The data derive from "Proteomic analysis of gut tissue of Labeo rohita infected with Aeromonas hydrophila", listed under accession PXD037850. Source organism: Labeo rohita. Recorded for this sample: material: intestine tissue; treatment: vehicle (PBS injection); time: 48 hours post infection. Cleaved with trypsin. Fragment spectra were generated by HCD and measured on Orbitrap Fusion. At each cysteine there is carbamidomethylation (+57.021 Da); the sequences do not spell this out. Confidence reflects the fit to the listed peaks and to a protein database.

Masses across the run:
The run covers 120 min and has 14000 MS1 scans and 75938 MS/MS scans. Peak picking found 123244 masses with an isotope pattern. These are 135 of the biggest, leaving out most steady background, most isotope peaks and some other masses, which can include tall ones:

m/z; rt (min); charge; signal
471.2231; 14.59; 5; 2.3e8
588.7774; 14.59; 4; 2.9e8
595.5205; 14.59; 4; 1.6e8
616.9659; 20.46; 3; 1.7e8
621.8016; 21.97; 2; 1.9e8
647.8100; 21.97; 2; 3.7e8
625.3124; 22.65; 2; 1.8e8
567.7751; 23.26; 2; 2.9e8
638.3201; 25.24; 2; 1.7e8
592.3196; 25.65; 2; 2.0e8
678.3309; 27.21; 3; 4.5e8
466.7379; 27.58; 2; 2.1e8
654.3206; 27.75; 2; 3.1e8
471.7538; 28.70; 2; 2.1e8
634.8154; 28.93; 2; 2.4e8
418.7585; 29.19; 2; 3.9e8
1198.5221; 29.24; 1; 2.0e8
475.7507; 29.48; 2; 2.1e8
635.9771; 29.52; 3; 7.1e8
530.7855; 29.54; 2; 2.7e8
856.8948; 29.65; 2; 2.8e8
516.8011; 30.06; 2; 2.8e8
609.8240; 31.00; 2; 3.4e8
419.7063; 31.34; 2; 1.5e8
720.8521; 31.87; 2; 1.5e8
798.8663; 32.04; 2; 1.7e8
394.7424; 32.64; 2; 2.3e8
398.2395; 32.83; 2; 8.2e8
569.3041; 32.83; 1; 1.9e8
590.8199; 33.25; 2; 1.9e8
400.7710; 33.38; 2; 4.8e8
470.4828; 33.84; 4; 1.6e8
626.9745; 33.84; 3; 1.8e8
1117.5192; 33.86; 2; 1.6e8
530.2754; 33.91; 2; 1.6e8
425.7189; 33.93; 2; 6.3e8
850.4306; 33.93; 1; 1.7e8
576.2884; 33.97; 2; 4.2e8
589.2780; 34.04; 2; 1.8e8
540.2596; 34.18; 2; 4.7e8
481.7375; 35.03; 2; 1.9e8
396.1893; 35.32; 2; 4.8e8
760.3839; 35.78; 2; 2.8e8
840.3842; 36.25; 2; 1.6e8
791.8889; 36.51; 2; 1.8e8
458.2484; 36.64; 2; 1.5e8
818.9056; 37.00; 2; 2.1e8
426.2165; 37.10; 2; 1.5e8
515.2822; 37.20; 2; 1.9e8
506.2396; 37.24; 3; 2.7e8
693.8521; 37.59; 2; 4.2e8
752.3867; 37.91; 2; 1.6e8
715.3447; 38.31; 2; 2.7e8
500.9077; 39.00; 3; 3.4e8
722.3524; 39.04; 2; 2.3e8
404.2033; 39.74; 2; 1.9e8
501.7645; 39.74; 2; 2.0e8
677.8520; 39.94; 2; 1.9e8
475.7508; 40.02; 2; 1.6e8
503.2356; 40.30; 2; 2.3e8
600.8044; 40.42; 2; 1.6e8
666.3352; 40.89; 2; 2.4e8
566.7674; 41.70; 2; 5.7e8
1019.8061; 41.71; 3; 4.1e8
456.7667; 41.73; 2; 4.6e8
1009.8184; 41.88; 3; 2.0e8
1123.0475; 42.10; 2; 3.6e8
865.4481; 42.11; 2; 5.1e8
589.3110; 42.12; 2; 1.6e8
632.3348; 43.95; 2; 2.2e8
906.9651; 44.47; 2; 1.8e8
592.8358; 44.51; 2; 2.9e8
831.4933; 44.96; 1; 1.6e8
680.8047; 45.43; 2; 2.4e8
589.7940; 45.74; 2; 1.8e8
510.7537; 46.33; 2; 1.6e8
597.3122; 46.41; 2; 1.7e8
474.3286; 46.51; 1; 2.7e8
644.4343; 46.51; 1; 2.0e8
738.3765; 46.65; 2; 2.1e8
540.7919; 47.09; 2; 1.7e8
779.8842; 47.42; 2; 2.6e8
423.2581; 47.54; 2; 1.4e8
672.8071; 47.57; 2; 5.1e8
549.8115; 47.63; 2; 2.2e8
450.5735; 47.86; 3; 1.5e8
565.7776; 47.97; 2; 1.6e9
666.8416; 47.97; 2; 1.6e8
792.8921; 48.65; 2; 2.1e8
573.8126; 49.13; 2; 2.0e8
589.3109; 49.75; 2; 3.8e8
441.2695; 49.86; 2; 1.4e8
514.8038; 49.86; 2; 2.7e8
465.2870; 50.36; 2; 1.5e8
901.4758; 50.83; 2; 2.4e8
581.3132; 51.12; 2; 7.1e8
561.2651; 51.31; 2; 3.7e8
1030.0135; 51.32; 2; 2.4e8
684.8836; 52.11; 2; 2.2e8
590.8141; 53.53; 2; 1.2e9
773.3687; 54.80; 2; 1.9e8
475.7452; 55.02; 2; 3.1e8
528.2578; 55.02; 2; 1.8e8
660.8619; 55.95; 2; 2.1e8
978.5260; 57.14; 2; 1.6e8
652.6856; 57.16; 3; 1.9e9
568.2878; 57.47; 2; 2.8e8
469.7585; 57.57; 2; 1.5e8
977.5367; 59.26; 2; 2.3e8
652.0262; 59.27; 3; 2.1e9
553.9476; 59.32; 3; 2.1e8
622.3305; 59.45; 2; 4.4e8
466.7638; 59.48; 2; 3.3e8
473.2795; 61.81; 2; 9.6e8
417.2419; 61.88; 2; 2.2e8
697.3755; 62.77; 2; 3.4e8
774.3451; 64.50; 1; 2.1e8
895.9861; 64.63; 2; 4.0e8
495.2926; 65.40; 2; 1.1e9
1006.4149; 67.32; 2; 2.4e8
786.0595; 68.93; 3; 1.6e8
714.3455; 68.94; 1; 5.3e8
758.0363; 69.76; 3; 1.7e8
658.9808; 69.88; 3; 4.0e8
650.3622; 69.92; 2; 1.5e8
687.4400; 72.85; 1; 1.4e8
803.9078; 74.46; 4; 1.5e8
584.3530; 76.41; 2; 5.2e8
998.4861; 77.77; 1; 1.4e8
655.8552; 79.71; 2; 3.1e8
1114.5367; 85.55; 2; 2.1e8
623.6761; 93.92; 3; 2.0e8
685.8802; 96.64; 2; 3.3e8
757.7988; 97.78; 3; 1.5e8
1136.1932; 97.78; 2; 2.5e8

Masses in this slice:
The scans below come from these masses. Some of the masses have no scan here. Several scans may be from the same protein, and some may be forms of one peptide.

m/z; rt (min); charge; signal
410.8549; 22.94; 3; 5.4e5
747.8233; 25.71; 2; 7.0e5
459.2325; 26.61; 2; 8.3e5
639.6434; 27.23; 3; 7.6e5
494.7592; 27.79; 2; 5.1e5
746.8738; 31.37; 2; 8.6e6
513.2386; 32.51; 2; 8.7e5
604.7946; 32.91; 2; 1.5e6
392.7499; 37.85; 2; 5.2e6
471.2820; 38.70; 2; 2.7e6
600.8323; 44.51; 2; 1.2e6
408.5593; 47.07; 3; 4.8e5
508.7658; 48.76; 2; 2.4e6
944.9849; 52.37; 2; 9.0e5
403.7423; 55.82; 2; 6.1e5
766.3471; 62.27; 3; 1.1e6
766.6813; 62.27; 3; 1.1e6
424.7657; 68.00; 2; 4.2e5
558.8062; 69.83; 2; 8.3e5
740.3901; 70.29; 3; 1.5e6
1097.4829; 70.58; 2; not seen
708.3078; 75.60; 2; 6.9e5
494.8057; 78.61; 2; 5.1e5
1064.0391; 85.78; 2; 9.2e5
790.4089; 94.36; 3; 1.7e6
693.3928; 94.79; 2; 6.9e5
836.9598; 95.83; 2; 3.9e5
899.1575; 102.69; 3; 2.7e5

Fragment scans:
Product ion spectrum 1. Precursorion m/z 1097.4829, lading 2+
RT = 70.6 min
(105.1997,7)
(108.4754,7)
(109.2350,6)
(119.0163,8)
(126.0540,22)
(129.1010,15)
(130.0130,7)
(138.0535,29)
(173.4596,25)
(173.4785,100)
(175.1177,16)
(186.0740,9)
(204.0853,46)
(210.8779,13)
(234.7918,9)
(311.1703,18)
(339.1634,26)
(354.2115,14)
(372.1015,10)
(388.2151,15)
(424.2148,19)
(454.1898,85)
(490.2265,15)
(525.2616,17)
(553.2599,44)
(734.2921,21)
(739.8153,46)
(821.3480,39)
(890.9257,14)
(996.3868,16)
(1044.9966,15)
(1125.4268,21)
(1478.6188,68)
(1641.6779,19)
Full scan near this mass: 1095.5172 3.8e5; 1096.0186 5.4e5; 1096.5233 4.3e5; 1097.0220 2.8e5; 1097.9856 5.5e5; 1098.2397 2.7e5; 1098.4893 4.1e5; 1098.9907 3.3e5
Candidate: AN(-17.03)GIDVYPQKEFDEDAEDR
Match confidence: likely
Peak labels: 175.1177 y1 | 311.1703 a4 | 339.1634 b4 | 354.2115 internal PQK | 454.1898 b5 | 490.2265 y4 | 525.2616 a6 | 553.2599 b6 | 734.2921 y6 | 739.8153 y12++ | 821.3480 y13++ | 996.3868 y8 | 1125.4268 y9 | 1478.6188 y12 | 1641.6779 y13

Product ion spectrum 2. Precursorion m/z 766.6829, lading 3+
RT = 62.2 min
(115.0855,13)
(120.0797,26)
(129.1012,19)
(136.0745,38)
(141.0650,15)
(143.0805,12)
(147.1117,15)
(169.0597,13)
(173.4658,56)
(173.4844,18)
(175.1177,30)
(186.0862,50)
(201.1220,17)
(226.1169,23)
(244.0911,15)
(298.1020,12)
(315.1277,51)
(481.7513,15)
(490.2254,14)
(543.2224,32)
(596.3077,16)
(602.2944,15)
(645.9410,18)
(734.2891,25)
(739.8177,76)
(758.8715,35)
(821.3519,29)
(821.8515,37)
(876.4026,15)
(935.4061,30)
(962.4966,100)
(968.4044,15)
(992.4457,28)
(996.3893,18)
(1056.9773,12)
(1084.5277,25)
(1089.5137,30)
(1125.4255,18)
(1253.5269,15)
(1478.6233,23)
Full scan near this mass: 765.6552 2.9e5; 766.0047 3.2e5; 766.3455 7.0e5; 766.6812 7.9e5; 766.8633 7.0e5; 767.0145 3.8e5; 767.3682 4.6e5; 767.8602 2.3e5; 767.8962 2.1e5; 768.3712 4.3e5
Candidate: ANEIDIYPQKEFDEDAEDR isolated at M+1
Match confidence: confident
Peak labels: 120.0797 imm F | 136.0745 imm Y | 169.0597 b2-NH3 | 175.1177 y1 | 186.0862 b2 | 226.1169 internal PQ | 244.0911 internal NE | 298.1020 b3-NH3 | 315.1277 b3 | 490.2254 y4 | 734.2891 y6 | 739.8177 y12++ | 821.3519 y13++ | 821.8515 y13++ M+1 | 935.4061 y15++ | 996.3893 y8 | 1125.4255 y9 | 1253.5269 y10 | 1478.6233 y12

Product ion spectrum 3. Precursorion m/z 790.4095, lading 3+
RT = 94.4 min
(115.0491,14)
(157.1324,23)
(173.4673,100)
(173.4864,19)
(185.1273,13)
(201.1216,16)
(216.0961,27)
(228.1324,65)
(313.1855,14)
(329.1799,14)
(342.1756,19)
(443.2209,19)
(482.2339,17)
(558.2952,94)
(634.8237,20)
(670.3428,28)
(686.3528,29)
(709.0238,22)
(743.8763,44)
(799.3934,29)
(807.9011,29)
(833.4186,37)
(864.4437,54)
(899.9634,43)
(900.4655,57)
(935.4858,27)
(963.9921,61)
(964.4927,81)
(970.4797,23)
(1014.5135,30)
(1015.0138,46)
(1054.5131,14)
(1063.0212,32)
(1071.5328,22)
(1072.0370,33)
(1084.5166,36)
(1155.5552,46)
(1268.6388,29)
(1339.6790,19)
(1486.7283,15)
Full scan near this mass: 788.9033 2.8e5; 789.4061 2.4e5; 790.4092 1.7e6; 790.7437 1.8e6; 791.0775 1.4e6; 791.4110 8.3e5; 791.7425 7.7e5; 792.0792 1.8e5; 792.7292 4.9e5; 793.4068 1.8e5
Candidate: KLAEMQAELDKQTQLAESHAK
Match confidence: probable
Peak labels: 201.1216 y2-NH3 | 313.1855 internal QLA | 342.1756 b6-H2O++ | 743.8763 b13++ | 799.3934 b14-NH3++ | 807.9011 b14++ | 864.4437 b15++ | 899.9634 b16++ | 900.4655 b16++ M+1 | 964.4927 b17++ | 1014.5135 b9 | 1486.7283 b13

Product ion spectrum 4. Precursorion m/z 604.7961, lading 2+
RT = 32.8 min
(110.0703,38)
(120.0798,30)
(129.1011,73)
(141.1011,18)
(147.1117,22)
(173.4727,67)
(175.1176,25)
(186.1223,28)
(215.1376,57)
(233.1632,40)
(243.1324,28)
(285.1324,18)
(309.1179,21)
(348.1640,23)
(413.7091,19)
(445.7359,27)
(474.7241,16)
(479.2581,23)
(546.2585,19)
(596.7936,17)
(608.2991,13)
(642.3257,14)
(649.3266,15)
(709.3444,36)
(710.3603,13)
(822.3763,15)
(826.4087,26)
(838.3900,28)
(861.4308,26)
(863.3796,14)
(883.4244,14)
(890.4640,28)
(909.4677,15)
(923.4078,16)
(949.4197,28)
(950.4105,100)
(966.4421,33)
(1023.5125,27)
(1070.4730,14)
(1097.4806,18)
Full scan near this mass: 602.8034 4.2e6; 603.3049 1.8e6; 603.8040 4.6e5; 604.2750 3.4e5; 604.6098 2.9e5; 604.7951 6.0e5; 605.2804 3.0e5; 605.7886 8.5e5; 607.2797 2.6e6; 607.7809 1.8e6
Candidate: LEQETEGFQK
Match confidence: confident
Peak labels: 120.0798 imm F | 129.1011 y1-H2O | 147.1117 y1 | 215.1376 a2 | 243.1324 b2 | 474.7241 y8-H2O++ | 479.2581 y4 | 608.2991 y5 | 709.3444 y6 | 838.3900 y7 | 949.4197 y8-NH3 | 966.4421 y8

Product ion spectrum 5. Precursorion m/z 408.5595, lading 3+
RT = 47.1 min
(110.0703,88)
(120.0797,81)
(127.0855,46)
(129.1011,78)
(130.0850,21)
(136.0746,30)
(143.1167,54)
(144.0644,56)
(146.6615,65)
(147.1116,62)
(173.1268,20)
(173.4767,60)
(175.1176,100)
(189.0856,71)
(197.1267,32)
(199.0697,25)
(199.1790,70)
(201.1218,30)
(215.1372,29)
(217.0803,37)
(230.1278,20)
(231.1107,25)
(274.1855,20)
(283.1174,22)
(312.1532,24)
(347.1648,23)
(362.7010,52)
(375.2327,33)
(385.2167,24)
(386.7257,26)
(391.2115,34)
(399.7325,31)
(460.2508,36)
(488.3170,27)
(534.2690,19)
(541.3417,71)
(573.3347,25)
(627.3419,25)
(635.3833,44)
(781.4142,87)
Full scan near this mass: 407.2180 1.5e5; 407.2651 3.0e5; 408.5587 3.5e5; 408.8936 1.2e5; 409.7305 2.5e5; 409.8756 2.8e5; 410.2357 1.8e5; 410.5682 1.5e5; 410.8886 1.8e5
Candidate: DTLIGPELHTK
Match confidence: confident
Peak labels: 110.0703 imm H | 129.1011 y1-H2O | 130.0850 y1-NH3 | 147.1116 y1 | 189.0856 a2 | 199.0697 b2-H2O | 217.0803 b2 | 312.1532 b3-H2O | 362.7010 y6++ | 385.2167 y3 | 391.2115 y7++ | 627.3419 y5 | 781.4142 y7

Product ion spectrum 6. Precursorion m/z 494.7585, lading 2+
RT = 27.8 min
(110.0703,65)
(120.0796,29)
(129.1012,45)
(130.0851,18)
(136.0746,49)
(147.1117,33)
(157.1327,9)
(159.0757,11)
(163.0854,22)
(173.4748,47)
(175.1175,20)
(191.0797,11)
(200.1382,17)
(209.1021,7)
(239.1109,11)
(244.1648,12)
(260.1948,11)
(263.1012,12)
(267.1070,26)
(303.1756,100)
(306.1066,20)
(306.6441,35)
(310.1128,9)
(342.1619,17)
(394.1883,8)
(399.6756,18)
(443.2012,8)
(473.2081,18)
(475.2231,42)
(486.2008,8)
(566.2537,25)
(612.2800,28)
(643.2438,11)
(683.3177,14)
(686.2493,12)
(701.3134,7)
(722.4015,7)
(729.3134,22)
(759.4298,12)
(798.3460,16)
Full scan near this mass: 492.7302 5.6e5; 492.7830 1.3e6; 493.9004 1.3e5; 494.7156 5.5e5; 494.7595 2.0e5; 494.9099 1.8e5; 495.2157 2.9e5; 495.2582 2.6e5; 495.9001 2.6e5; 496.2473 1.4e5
Candidate: HEVEAYIK
Match confidence: probable
Peak labels: 110.0703 imm H | 129.1012 y1-H2O | 130.0851 y1-NH3 | 136.0746 imm Y | 147.1117 y1 | 239.1109 a2 | 260.1948 y2 | 267.1070 b2 | 566.2537 b5 | 722.4015 y6 | 729.3134 b6

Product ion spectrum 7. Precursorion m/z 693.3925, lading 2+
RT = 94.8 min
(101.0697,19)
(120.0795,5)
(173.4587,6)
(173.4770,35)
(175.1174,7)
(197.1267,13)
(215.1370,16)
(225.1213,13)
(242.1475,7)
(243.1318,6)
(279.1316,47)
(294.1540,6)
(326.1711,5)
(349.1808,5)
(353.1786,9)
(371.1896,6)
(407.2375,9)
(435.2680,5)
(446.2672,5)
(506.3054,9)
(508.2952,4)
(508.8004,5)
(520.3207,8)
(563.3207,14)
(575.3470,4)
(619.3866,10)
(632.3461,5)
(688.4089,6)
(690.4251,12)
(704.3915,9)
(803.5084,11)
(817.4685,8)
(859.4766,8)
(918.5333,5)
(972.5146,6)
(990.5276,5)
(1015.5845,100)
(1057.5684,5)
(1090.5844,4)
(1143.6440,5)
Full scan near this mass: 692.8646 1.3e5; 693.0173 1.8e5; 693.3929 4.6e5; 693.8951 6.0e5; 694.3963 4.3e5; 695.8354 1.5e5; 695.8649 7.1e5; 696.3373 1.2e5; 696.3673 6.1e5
Candidate: ELQPDLALAFLR
Match confidence: confident
Peak labels: 101.0697 imm Q | 120.0795 imm F | 175.1174 y1 | 215.1370 a2 | 225.1213 b2-H2O | 242.1475 internal LQ | 243.1318 b2 | 326.1711 internal PDL | 353.1786 b3-H2O | 371.1896 b3 | 435.2680 y3 | 506.3054 y4 | 508.2952 y9++ | 508.8004 y9++ M+1 | 563.3207 y10-H2O++ | 619.3866 y5 | 690.4251 y6 | 803.5084 y7 | 918.5333 y8 | 1015.5845 y9 | 1143.6440 y10
Probable co-eluting peptide: EAIAGAGTDEACLIEILSSR, 3+, precursor 692.68. Ions: 349.1808 y3 | 575.3470 y5 | 704.3915 y6 | 817.4685 y7 | 1090.5844 y9

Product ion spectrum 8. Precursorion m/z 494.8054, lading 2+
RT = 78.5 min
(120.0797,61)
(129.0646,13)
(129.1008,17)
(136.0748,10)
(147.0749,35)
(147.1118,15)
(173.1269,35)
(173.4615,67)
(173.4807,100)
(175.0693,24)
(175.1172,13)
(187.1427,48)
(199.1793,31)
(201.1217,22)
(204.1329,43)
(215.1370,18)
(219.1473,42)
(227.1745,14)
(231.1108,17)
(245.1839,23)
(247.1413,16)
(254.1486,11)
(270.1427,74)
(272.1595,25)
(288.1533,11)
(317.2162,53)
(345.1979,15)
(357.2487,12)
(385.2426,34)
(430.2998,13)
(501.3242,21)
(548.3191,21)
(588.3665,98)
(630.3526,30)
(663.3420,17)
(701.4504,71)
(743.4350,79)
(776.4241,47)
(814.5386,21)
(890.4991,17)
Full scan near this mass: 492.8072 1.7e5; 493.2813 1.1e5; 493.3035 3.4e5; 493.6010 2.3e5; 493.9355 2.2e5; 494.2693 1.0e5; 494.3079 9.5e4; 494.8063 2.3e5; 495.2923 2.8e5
Candidate: SSLLSAILGK
Match confidence: possible
Also possible: SSLLSAIIGK, possible
I/L variants: identical fragment masses.
Peak labels (first sequence): 129.1008 y1-H2O | 147.0749 a2 | 147.1118 y1 | 175.0693 b2 | 204.1329 y2 | 254.1486 internal LSA-H2O | 270.1427 b3-H2O | 272.1595 internal LSA | 288.1533 b3 | 317.2162 y3 | 385.2426 internal LLSA | 430.2998 y4 | 588.3665 y6 | 701.4504 y7 | 814.5386 y8

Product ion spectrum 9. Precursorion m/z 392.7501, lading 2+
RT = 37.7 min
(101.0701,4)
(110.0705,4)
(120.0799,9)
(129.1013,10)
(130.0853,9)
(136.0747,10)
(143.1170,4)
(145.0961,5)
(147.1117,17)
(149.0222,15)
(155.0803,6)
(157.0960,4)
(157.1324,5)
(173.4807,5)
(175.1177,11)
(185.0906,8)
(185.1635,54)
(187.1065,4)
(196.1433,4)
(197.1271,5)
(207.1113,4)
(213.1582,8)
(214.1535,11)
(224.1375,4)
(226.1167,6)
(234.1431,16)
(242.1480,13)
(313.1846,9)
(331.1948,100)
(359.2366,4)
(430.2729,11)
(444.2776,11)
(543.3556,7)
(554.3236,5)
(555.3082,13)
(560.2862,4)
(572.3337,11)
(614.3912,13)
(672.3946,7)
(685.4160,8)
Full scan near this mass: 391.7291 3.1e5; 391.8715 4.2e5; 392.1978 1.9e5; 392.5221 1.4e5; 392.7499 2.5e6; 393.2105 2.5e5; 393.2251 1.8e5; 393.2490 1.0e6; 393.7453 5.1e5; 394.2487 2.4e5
Candidate: QLVLPSK
Match confidence: probable
Peak labels: 101.0701 a1 | 129.1013 y1-H2O | 130.0853 y1-NH3 | 147.1117 y1 | 157.0960 internal PS-CO | 185.0906 internal PS | 185.1635 internal LV-CO | 213.1582 internal LV | 214.1535 a2 | 224.1375 b2-H2O | 234.1431 y2 | 242.1480 b2 | 313.1846 y3-H2O | 331.1948 y3 | 444.2776 y4

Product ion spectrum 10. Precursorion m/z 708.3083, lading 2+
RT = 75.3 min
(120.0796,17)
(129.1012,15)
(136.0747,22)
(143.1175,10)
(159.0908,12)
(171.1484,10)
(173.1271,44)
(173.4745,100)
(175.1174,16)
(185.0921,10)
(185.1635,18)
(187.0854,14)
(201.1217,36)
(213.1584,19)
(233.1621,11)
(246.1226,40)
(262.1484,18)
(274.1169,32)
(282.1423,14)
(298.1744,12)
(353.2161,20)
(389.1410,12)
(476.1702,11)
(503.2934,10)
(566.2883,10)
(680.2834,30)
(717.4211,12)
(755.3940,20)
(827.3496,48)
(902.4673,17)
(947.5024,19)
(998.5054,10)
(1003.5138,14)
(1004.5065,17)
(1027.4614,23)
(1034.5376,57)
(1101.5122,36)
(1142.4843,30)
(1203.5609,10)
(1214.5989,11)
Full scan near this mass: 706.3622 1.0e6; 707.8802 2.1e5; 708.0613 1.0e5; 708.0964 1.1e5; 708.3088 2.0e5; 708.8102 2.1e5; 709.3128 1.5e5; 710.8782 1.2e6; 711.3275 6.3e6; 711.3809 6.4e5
Candidate: SWDSLFSDSESR
Match confidence: confident
Peak labels: 120.0796 imm F | 159.0908 imm W | 175.1174 y1 | 246.1226 a2 | 262.1484 y2 | 274.1169 b2 | 389.1410 b3 | 476.1702 b4 | 680.2834 y6 | 827.3496 y7 | 1027.4614 y9 | 1142.4843 y10

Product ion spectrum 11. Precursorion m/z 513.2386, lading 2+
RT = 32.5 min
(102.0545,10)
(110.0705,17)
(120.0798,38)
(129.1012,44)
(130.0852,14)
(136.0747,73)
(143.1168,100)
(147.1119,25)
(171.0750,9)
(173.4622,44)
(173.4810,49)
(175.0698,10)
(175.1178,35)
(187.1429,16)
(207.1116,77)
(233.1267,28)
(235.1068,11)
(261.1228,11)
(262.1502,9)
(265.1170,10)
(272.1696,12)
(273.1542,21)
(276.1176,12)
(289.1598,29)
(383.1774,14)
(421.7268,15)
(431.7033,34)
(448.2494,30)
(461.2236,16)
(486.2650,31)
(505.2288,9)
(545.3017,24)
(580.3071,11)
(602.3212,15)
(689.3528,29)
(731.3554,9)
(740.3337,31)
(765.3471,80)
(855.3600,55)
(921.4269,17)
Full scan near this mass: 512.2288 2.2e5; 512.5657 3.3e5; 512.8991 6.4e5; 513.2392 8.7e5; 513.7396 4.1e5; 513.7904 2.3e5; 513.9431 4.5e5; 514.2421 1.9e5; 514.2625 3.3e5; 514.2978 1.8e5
Candidate: YPPYTDNR
Match confidence: likely
Peak labels: 136.0747 imm Y | 175.1178 y1 | 233.1267 a2 | 261.1228 b2 | 289.1598 y2 | 383.1774 y6++ | 431.7033 y7++ | 505.2288 y4 | 765.3471 y6

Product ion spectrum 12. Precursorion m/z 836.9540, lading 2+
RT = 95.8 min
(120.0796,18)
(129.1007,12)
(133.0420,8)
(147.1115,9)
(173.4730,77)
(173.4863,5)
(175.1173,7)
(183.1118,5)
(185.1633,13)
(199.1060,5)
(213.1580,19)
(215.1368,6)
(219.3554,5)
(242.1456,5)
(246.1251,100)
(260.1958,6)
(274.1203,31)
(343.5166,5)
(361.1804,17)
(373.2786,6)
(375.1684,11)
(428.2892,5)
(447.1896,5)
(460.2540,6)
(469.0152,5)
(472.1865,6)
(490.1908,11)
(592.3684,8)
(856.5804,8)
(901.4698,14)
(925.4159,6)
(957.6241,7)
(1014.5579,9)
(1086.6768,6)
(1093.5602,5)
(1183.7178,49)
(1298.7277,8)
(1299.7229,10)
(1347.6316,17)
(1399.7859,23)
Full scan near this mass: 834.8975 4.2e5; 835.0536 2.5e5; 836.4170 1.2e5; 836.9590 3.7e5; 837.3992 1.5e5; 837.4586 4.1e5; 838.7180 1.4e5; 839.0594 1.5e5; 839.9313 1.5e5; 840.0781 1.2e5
Candidate: CITDPETGLSLLLLK
Match confidence: probable
Peak labels: 129.1007 y1-H2O | 133.0420 a1 | 147.1115 y1 | 215.1368 internal IT | 246.1251 a2 | 260.1958 y2 | 274.1203 b2 | 373.2786 y3 | 375.1684 b3 | 472.1865 b4-H2O | 490.1908 b4 | 592.3684 y11++ | 856.5804 y8 | 957.6241 y9 | 1086.6768 y10 | 1183.7178 y11 | 1298.7277 y12 | 1299.7229 y12 M+1 | 1399.7859 y13

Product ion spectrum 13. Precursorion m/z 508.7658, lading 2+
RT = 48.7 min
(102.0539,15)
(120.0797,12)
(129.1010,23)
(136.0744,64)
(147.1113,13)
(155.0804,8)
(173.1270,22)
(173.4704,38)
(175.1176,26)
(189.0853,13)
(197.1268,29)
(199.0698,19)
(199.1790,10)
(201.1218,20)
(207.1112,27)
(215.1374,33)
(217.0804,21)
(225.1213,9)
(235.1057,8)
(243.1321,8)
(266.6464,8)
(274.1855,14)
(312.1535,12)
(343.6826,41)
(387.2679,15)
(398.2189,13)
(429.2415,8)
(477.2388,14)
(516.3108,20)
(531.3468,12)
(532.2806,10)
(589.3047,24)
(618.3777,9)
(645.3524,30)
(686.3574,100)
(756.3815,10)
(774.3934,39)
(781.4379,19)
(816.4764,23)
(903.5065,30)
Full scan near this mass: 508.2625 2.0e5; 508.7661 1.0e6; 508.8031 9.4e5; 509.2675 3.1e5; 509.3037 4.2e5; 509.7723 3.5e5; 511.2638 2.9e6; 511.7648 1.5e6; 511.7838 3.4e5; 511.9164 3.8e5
Candidate: ELEEELVR
Match confidence: confident
Peak labels: 102.0539 a1 | 175.1176 y1 | 215.1374 a2 | 225.1213 b2-H2O | 243.1321 b2 | 274.1855 y2 | 387.2679 y3 | 516.3108 y4 | 645.3524 y5 | 756.3815 y6-H2O | 774.3934 y6

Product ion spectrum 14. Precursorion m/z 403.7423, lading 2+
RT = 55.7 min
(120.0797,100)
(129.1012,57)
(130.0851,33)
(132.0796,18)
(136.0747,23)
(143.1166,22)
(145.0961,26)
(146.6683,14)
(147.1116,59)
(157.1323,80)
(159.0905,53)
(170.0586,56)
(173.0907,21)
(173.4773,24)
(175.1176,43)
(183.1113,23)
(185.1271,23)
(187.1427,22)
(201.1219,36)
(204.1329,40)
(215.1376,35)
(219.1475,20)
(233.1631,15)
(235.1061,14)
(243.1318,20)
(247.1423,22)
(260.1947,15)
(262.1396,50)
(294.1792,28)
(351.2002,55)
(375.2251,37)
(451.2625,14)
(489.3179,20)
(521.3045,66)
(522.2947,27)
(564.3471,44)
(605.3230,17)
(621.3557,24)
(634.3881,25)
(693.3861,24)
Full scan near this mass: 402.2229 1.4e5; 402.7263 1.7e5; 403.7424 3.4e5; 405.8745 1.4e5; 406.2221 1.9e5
Candidate: ATIGIFGK
Match confidence: confident
Peak labels: 120.0797 imm F | 129.1012 y1-H2O | 130.0851 y1-NH3 | 145.0961 a2 | 147.1116 y1 | 173.0907 b2 | 204.1329 y2 | 351.2002 y3 | 521.3045 y5 | 634.3881 y6

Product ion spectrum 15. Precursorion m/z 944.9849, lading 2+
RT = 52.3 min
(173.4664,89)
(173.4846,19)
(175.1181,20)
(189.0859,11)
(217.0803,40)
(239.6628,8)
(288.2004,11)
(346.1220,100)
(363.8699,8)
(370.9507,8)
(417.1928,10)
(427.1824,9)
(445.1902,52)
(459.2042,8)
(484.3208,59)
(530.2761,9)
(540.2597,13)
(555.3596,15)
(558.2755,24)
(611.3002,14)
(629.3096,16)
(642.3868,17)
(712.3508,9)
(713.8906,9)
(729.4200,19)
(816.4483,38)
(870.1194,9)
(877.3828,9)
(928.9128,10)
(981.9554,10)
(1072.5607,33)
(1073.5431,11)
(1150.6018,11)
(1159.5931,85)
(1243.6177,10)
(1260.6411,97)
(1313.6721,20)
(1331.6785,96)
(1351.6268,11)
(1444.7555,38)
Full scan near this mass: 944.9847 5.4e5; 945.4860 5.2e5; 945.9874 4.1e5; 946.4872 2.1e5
Candidate: SEEVLATSQQSSSAPVLR
Match confidence: confident
Peak labels: 175.1181 y1 | 189.0859 a2 | 217.0803 b2 | 288.2004 y2 | 346.1220 b3 | 417.1928 a4 | 427.1824 b4-H2O | 445.1902 b4 | 484.3208 y4 | 530.2761 a5 | 540.2597 b5-H2O | 555.3596 y5 | 558.2755 b5 | 611.3002 b6-H2O | 629.3096 b6 | 642.3868 y6 | 712.3508 b7-H2O | 713.8906 y14-H2O++ | 729.4200 y7 | 816.4483 y8 | 1072.5607 y10 | 1159.5931 y11 | 1243.6177 y12-NH3 | 1260.6411 y12 | 1313.6721 y13-H2O | 1331.6785 y13 | 1444.7555 y14

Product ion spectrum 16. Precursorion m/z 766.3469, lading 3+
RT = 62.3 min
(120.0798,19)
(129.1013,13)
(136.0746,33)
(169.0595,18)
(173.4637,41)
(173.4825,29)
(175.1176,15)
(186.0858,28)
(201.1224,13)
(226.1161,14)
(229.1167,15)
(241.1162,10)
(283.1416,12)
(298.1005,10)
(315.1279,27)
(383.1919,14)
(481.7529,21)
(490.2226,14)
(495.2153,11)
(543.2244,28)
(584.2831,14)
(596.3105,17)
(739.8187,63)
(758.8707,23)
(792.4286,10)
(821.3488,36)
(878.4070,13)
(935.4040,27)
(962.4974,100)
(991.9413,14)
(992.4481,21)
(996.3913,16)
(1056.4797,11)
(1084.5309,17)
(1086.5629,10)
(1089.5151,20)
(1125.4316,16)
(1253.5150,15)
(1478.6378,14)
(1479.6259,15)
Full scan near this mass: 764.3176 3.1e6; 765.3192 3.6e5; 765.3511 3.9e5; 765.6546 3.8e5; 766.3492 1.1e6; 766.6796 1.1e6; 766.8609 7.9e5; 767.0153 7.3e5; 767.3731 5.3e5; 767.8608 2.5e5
Candidate: ANEIDIYPQKEFDEDAEDR
Match confidence: confident
Peak labels: 120.0798 imm F | 136.0746 imm Y | 169.0595 b2-NH3 | 175.1176 y1 | 186.0858 b2 | 201.1224 internal ID-CO | 226.1161 internal PQ | 229.1167 internal ID | 298.1005 b3-NH3 | 315.1279 b3 | 490.2226 y4 | 739.8187 y12++ | 821.3488 y13++ | 935.4040 y15++ | 991.9413 y16++ | 992.4481 y16++ M+1 | 996.3913 y8 | 1125.4316 y9 | 1253.5150 y10 | 1478.6378 y12

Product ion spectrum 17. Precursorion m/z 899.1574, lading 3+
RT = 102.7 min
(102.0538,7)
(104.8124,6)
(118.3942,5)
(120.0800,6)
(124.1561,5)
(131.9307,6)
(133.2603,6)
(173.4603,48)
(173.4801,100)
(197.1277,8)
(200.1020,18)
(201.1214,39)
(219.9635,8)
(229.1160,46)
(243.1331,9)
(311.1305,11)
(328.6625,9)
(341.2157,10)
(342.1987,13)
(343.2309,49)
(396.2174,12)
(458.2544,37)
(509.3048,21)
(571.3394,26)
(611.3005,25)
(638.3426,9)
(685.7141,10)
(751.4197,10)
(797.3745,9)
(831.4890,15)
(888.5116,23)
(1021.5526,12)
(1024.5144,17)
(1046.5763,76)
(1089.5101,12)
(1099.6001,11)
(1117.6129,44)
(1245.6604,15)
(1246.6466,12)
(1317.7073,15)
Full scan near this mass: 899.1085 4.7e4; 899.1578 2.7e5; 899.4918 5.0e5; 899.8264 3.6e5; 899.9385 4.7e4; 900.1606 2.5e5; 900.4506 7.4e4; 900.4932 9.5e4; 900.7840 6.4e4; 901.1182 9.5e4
Candidate: DLLGTEPALNLLEAQAGTGFIIDPVK
Match confidence: probable
Peak labels: 102.0538 imm E | 120.0800 imm F | 197.1277 internal PV | 200.1020 internal AQ | 201.1214 a2 | 229.1160 b2 | 243.1331 internal LE | 341.2157 internal LNL | 342.1987 b3 | 343.2309 y3 | 396.2174 internal PALN | 458.2544 y4 | 509.3048 internal PALNL | 571.3394 y5 | 611.3005 b6-H2O | 831.4890 y7 | 888.5116 y8 | 1024.5144 b10 | 1046.5763 y10 | 1099.6001 y11-H2O | 1117.6129 y11 | 1245.6604 y12

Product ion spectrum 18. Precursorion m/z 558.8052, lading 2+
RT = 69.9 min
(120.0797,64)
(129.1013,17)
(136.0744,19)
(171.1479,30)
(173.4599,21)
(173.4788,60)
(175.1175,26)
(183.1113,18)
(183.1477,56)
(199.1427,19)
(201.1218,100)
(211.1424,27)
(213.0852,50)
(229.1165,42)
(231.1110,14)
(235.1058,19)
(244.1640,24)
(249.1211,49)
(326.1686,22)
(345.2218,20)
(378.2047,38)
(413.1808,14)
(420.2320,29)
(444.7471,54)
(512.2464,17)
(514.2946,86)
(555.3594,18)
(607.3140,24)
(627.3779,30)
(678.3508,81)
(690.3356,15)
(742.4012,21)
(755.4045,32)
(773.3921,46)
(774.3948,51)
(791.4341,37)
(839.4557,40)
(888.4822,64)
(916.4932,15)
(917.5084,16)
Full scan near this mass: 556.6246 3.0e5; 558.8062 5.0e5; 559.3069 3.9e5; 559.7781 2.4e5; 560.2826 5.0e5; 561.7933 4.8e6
Candidate: EVPLAFDGIR
Match confidence: confident
Peak labels: 120.0797 imm F | 175.1175 y1 | 201.1218 a2 | 229.1165 b2 | 326.1686 b3 | 345.2218 y3 | 444.7471 y8++ | 607.3140 y5 | 678.3508 y6 | 791.4341 y7 | 888.4822 y8

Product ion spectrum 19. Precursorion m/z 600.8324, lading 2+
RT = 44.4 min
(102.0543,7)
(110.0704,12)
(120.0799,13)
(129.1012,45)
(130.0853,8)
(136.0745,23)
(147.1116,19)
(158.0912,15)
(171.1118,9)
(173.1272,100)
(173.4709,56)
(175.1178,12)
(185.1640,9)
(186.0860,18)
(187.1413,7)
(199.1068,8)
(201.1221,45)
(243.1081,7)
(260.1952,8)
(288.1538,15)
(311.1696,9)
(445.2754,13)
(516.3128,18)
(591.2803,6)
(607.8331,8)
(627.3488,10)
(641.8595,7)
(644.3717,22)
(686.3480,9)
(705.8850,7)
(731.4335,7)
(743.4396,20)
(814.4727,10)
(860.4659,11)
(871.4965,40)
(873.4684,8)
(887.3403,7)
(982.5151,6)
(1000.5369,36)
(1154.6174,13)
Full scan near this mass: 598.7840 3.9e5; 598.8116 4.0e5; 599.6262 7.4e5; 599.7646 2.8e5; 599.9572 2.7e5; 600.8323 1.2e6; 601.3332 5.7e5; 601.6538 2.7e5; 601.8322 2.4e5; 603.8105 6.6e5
Candidate: SLEGAVQAGQIK
Match confidence: confident
Peak labels: 102.0543 imm E | 129.1012 y1-H2O | 130.0853 y1-NH3 | 147.1116 y1 | 158.0912 internal GQ-CO | 171.1118 internal AV | 173.1272 a2 | 186.0860 internal GQ | 201.1221 b2 | 260.1952 y2 | 445.2754 y4 | 516.3128 y5 | 627.3488 y6-NH3 | 644.3717 y6 | 743.4396 y7 | 814.4727 y8 | 871.4965 y9 | 982.5151 y10-H2O | 1000.5369 y10

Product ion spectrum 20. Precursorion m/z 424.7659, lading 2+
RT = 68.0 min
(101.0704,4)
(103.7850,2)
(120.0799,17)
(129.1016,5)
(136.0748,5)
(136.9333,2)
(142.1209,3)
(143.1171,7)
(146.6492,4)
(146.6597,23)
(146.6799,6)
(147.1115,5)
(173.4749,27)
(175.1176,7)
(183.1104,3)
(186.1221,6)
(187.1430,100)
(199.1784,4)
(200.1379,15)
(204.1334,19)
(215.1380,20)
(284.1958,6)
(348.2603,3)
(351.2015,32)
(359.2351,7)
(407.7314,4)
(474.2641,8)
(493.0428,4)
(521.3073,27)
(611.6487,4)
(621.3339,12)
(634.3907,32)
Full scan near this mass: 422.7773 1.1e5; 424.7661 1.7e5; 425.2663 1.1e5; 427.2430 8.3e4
Candidate: TIIGIFGK
Match confidence: confident
Peak labels: 120.0799 imm F | 129.1016 y1-H2O | 147.1115 y1 | 186.1221 y2-H2O | 187.1430 a2 | 204.1334 y2 | 215.1380 b2 | 284.1958 internal IIG | 351.2015 y3 | 521.3073 y5 | 634.3907 y6

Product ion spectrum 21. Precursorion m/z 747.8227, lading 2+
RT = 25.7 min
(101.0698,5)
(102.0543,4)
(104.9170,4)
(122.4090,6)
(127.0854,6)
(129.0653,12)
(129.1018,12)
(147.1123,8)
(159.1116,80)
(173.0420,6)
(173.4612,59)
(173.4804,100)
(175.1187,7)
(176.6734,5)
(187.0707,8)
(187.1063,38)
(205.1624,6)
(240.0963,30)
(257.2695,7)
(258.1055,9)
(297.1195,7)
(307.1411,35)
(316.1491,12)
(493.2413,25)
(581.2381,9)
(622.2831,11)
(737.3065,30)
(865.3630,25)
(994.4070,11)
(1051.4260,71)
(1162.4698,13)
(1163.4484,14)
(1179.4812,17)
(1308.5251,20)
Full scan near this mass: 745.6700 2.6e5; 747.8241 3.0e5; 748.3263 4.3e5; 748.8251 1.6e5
Candidate: SVEQGEQDESVCK
Match confidence: confident
Peak labels: 101.0698 imm Q | 102.0543 imm E | 129.1018 y1-H2O | 147.1123 y1 | 159.1116 a2 | 187.0707 internal GE | 187.1063 b2 | 240.0963 internal EQ-H2O | 258.1055 internal EQ | 307.1411 y2 | 316.1491 b3 | 493.2413 y4 | 581.2381 y10-H2O++ | 622.2831 y5 | 737.3065 y6 | 865.3630 y7 | 994.4070 y8 | 1051.4260 y9 | 1162.4698 y10-NH3 | 1179.4812 y10 | 1308.5251 y11

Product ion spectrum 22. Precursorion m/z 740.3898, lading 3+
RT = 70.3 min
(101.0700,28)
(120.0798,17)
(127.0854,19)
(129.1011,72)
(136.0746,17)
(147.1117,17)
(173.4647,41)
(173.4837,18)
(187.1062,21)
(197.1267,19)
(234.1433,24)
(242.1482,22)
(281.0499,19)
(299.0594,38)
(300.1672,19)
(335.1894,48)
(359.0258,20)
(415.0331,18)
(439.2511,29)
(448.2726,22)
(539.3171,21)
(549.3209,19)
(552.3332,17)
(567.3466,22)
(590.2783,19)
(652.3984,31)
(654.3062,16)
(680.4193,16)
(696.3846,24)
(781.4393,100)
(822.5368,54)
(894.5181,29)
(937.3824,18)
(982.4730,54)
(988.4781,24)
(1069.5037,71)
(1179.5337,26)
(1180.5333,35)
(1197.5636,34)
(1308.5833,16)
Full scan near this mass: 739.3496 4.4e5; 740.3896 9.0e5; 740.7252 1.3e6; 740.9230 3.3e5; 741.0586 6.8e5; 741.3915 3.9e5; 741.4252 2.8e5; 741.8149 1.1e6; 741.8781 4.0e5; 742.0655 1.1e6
Candidate: DVKPVIEIQQSGNDFTITSK
Match confidence: confident
Peak labels: 101.0700 imm Q | 120.0798 imm F | 129.1011 y1-H2O | 147.1117 y1 | 187.1062 a2 | 197.1267 internal PV | 234.1433 y2 | 242.1482 internal IQ | 335.1894 y3 | 439.2511 b8-NH3++ | 448.2726 y4 | 539.3171 b5 | 549.3209 y5 | 552.3332 internal PVIEI | 590.2783 y11-H2O++ | 652.3984 b6 | 654.3062 y12-H2O++ | 696.3846 y6 | 781.4393 b7 | 894.5181 b8 | 982.4730 y9 | 1069.5037 y10 | 1180.5333 y11-NH3 | 1197.5636 y11 | 1308.5833 y12-NH3

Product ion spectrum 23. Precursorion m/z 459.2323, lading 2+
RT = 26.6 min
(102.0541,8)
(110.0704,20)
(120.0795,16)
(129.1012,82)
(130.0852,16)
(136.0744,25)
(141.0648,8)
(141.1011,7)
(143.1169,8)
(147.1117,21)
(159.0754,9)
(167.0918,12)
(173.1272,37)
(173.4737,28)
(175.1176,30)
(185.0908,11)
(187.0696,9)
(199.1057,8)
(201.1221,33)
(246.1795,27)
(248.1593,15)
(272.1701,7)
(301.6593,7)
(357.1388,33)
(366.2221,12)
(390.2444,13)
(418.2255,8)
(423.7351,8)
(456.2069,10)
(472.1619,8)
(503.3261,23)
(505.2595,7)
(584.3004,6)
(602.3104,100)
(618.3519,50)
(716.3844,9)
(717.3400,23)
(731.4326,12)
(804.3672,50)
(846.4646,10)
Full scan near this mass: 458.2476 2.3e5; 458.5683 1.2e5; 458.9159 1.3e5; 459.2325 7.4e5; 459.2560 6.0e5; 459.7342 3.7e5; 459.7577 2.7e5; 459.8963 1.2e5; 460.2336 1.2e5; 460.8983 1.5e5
Candidate: ISDPSGDVK
Match confidence: confident
Peak labels: 129.1012 y1-H2O | 130.0852 y1-NH3 | 147.1117 y1 | 173.1272 a2 | 185.0908 internal PS | 201.1221 b2 | 246.1795 y2 | 301.6593 y6++ | 357.1388 internal DPSG | 418.2255 y4 | 456.2069 internal PSGDV | 505.2595 y5 | 584.3004 y6-H2O | 602.3104 y6 | 717.3400 y7 | 804.3672 y8

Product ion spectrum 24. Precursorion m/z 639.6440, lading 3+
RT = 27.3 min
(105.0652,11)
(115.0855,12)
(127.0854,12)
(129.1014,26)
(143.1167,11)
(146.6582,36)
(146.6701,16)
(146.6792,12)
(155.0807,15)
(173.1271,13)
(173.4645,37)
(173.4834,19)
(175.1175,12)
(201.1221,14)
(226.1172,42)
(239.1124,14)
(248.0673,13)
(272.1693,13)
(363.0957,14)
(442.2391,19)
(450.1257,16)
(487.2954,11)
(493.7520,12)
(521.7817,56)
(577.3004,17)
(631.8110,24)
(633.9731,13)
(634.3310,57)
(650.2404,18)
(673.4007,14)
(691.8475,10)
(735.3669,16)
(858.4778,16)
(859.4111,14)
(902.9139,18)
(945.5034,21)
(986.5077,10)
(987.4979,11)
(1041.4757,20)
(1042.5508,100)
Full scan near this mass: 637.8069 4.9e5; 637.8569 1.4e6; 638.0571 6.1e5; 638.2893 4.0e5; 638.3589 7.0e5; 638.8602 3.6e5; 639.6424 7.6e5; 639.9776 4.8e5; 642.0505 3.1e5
Candidate: LSSCSDPQPSGGASVSKPR
Match confidence: confident
Peak labels: 173.1271 a2 | 175.1175 y1 | 201.1221 b2 | 226.1172 internal PQ | 248.0673 internal SC | 272.1693 y2 | 363.0957 internal CSD | 450.1257 internal SCSD | 487.2954 y4 | 521.7817 y11++ | 577.3004 y12-NH3++ | 634.3310 y13++ | 650.2404 b6 | 673.4007 y6 | 691.8475 y14++ | 735.3669 y15++ | 858.4778 y9 | 945.5034 y10 | 1042.5508 y11

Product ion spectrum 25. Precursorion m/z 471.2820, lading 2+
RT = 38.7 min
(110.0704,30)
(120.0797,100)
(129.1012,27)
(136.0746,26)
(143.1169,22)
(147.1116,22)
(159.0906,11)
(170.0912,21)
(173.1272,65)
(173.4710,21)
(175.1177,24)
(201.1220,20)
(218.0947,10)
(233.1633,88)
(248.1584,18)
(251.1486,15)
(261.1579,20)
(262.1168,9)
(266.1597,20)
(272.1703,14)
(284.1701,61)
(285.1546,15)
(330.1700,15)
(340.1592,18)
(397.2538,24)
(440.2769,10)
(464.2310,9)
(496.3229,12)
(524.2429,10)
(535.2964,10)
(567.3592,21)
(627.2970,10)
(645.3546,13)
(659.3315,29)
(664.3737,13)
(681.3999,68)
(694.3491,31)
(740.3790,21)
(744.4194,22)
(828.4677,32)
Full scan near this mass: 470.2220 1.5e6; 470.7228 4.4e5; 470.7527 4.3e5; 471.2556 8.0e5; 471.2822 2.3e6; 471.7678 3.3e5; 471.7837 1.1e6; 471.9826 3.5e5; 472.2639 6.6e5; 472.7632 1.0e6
Candidate: LFNAVIHK
Match confidence: confident
Peak labels: 110.0704 imm H | 120.0797 imm F | 129.1012 y1-H2O | 147.1116 y1 | 233.1633 a2 | 251.1486 internal IH | 261.1579 b2 | 262.1168 internal FN | 266.1597 y2-H2O | 284.1701 y2 | 285.1546 internal NAV | 397.2538 y3 | 496.3229 y4 | 567.3592 y5 | 664.3737 y6-NH3 | 681.3999 y6 | 828.4677 y7

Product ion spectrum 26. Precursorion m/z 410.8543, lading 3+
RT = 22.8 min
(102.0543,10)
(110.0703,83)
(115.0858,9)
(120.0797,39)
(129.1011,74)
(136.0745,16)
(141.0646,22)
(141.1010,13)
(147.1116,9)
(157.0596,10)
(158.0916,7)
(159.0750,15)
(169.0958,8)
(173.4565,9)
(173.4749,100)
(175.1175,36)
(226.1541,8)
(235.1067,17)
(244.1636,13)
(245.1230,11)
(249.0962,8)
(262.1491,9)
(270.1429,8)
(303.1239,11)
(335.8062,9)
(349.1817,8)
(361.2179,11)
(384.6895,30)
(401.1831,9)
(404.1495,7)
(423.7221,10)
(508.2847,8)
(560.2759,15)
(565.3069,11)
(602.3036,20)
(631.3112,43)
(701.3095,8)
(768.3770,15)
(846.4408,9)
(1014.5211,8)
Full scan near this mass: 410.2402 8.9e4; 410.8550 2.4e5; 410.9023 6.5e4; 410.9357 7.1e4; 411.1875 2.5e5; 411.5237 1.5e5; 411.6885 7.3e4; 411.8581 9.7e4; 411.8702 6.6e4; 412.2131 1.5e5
Candidate: ADFEHAEQQR
Match confidence: probable
Peak labels: 102.0543 imm E | 110.0703 imm H | 120.0797 imm F | 158.0916 y1-NH3 | 159.0750 a2 | 175.1175 y1 | 384.6895 y6++ | 560.2759 y4 | 631.3112 y5 | 768.3770 y6

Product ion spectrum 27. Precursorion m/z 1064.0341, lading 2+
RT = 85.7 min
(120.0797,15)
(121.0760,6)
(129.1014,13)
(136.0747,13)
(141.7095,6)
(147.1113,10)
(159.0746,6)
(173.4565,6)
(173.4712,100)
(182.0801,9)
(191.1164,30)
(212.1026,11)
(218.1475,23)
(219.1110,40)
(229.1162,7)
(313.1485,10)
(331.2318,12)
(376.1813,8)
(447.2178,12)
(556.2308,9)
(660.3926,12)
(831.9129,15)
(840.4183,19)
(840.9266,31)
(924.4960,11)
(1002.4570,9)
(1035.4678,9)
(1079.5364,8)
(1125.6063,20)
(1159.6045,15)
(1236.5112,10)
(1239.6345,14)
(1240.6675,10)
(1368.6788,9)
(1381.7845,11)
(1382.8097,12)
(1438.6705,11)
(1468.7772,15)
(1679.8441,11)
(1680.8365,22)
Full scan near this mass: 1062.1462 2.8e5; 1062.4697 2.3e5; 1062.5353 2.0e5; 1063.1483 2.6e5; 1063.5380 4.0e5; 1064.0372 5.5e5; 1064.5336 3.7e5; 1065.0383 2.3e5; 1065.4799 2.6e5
Candidate: AFIDPNTQDSLTYSELLAK isolated at M+1
Match confidence: probable
Also possible: AFIDPNTQ(+0.98)DSLTYSELLAK, unlikely
Deamidation and a 13C precursor both add about 1 Da.
Peak labels (first sequence): 120.0797 imm F | 129.1014 y1-H2O | 136.0747 imm Y | 147.1113 y1 | 191.1164 a2 | 212.1026 internal PN | 218.1475 y2 | 219.1110 b2 | 229.1162 internal ID | 313.1485 internal PNT | 331.2318 y3 | 376.1813 internal FID | 447.2178 b4 | 556.2308 internal PNTQD | 660.3926 y6 | 831.9129 y15-NH3++ | 840.4183 y15++ | 840.9266 y15++ M+1 | 924.4960 y8 | 1002.4570 b9 | 1239.6345 y11 | 1679.8441 y15 | 1680.8365 y15 M+1

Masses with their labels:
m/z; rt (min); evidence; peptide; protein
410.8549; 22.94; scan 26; ADFEHAEQQR; Plectin (A0A498NRH8)
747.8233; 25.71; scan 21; SVEQGEQDESVCK; Plectin (A0A498NRH8)
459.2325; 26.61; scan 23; ISDPSGDVK; Plectin (A0A498NRH8)
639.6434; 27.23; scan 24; LSSCSDPQPSGGASVSKPR; Arf-GAP with coiled-coil, ANK repeat and PH domain-containing protein (A0A498NA53)
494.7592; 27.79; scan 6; HEVEAYIK; Arf-GAP with coiled-coil, ANK repeat and PH domain-containing protein (A0A498NA53)
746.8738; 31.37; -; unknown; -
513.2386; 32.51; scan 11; YPPYTDNR (uncertain); Collagen alpha-1(XVIII) chain (A0ABQ8MD68), if the peptide is right
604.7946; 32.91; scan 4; LEQETEGFQK; Plectin (A0A498NRH8)
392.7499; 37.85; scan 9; QLVLPSK; Gypsy retrotransposon integrase-like protein 1 (A0A498P6A0)
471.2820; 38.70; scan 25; LFNAVIHK; a variant or close relative of Plectin (A0A498NRH8)
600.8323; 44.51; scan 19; SLEGAVQAGQIK; Plectin (A0A498NRH8)
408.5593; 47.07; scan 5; DTLIGPELHTK; Plectin (A0A498NRH8)
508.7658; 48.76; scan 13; ELEEELVR; Plectin (A0A498NRH8)
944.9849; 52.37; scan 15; SEEVLATSQQSSSAPVLR; Plectin (A0A498NRH8)
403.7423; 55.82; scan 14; ATIGIFGK; Gypsy retrotransposon integrase-like protein 1 (A0A498P6A0)
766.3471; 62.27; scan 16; ANEIDIYPQKEFDEDAEDR; a variant or close relative of Neuronal-specific septin-3-like isoform X1 (A0A498N2D4)
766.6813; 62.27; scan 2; ANEIDIYPQKEFDEDAEDR isolated at M+1; a variant or close relative of Neuronal-specific septin-3-like isoform X1 (A0A498N2D4)
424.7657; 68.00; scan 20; TIIGIFGK; a variant or close relative of Gypsy retrotransposon integrase-like protein 1 (A0A498P6A0)
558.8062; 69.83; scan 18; EVPLAFDGIR; Plectin (A0A498NRH8)
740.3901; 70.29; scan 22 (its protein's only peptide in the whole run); DVKPVIEIQQSGNDFTITSK; Fatty acid-binding protein 10-A, liver basic (A0ABQ8LW35) (rests on one peptide)
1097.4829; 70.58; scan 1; AN(-17.03)GIDVYPQKEFDEDAEDR (uncertain); Neuronal-specific septin-3-like isoform X1 (A0A498N2D4), if the peptide is right
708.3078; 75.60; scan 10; SWDSLFSDSESR; Collagen alpha-1(XVIII) chain (A0ABQ8MD68)
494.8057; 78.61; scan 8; SSLLSAILGK (I or L uncertain); Gypsy retrotransposon integrase-like protein 1 (A0A498P6A0)
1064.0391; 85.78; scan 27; AFIDPNTQDSLTYSELLAK isolated at M+1; Plectin (A0A498NRH8)
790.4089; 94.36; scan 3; KLAEMQAELDKQTQLAESHAK; Plectin (A0A498NRH8)
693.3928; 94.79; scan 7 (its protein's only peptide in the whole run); ELQPDLALAFLR; SGT1-like protein (A0ABQ8N0C1) (rests on one peptide)
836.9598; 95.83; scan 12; CITDPETGLSLLLLK; Plectin (A0A498NRH8)
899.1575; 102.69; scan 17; DLLGTEPALNLLEAQAGTGFIIDPVK; Plectin (A0A498NRH8)

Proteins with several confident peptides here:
- Scans 3, 4, 5, 12, 13, 15, 17, 18, 19, 21, 23, 25, 26 and 27: 14 peptides of Plectin (ROHU_003979, A0A498NRH8) or of its close relatives.
- Scans 6 and 24: 2 peptides of Arf-GAP with coiled-coil, ANK repeat and PH domain-containing protein (ROHU_005874, A0A498NA53). These scans cover residues 687-694 and 725-743 of its 975 residues.
- Scans 8, 9, 14 and 20: 4 peptides of Gypsy retrotransposon integrase-like protein 1 (ROHU_000406, A0A498P6A0) or of its close relatives.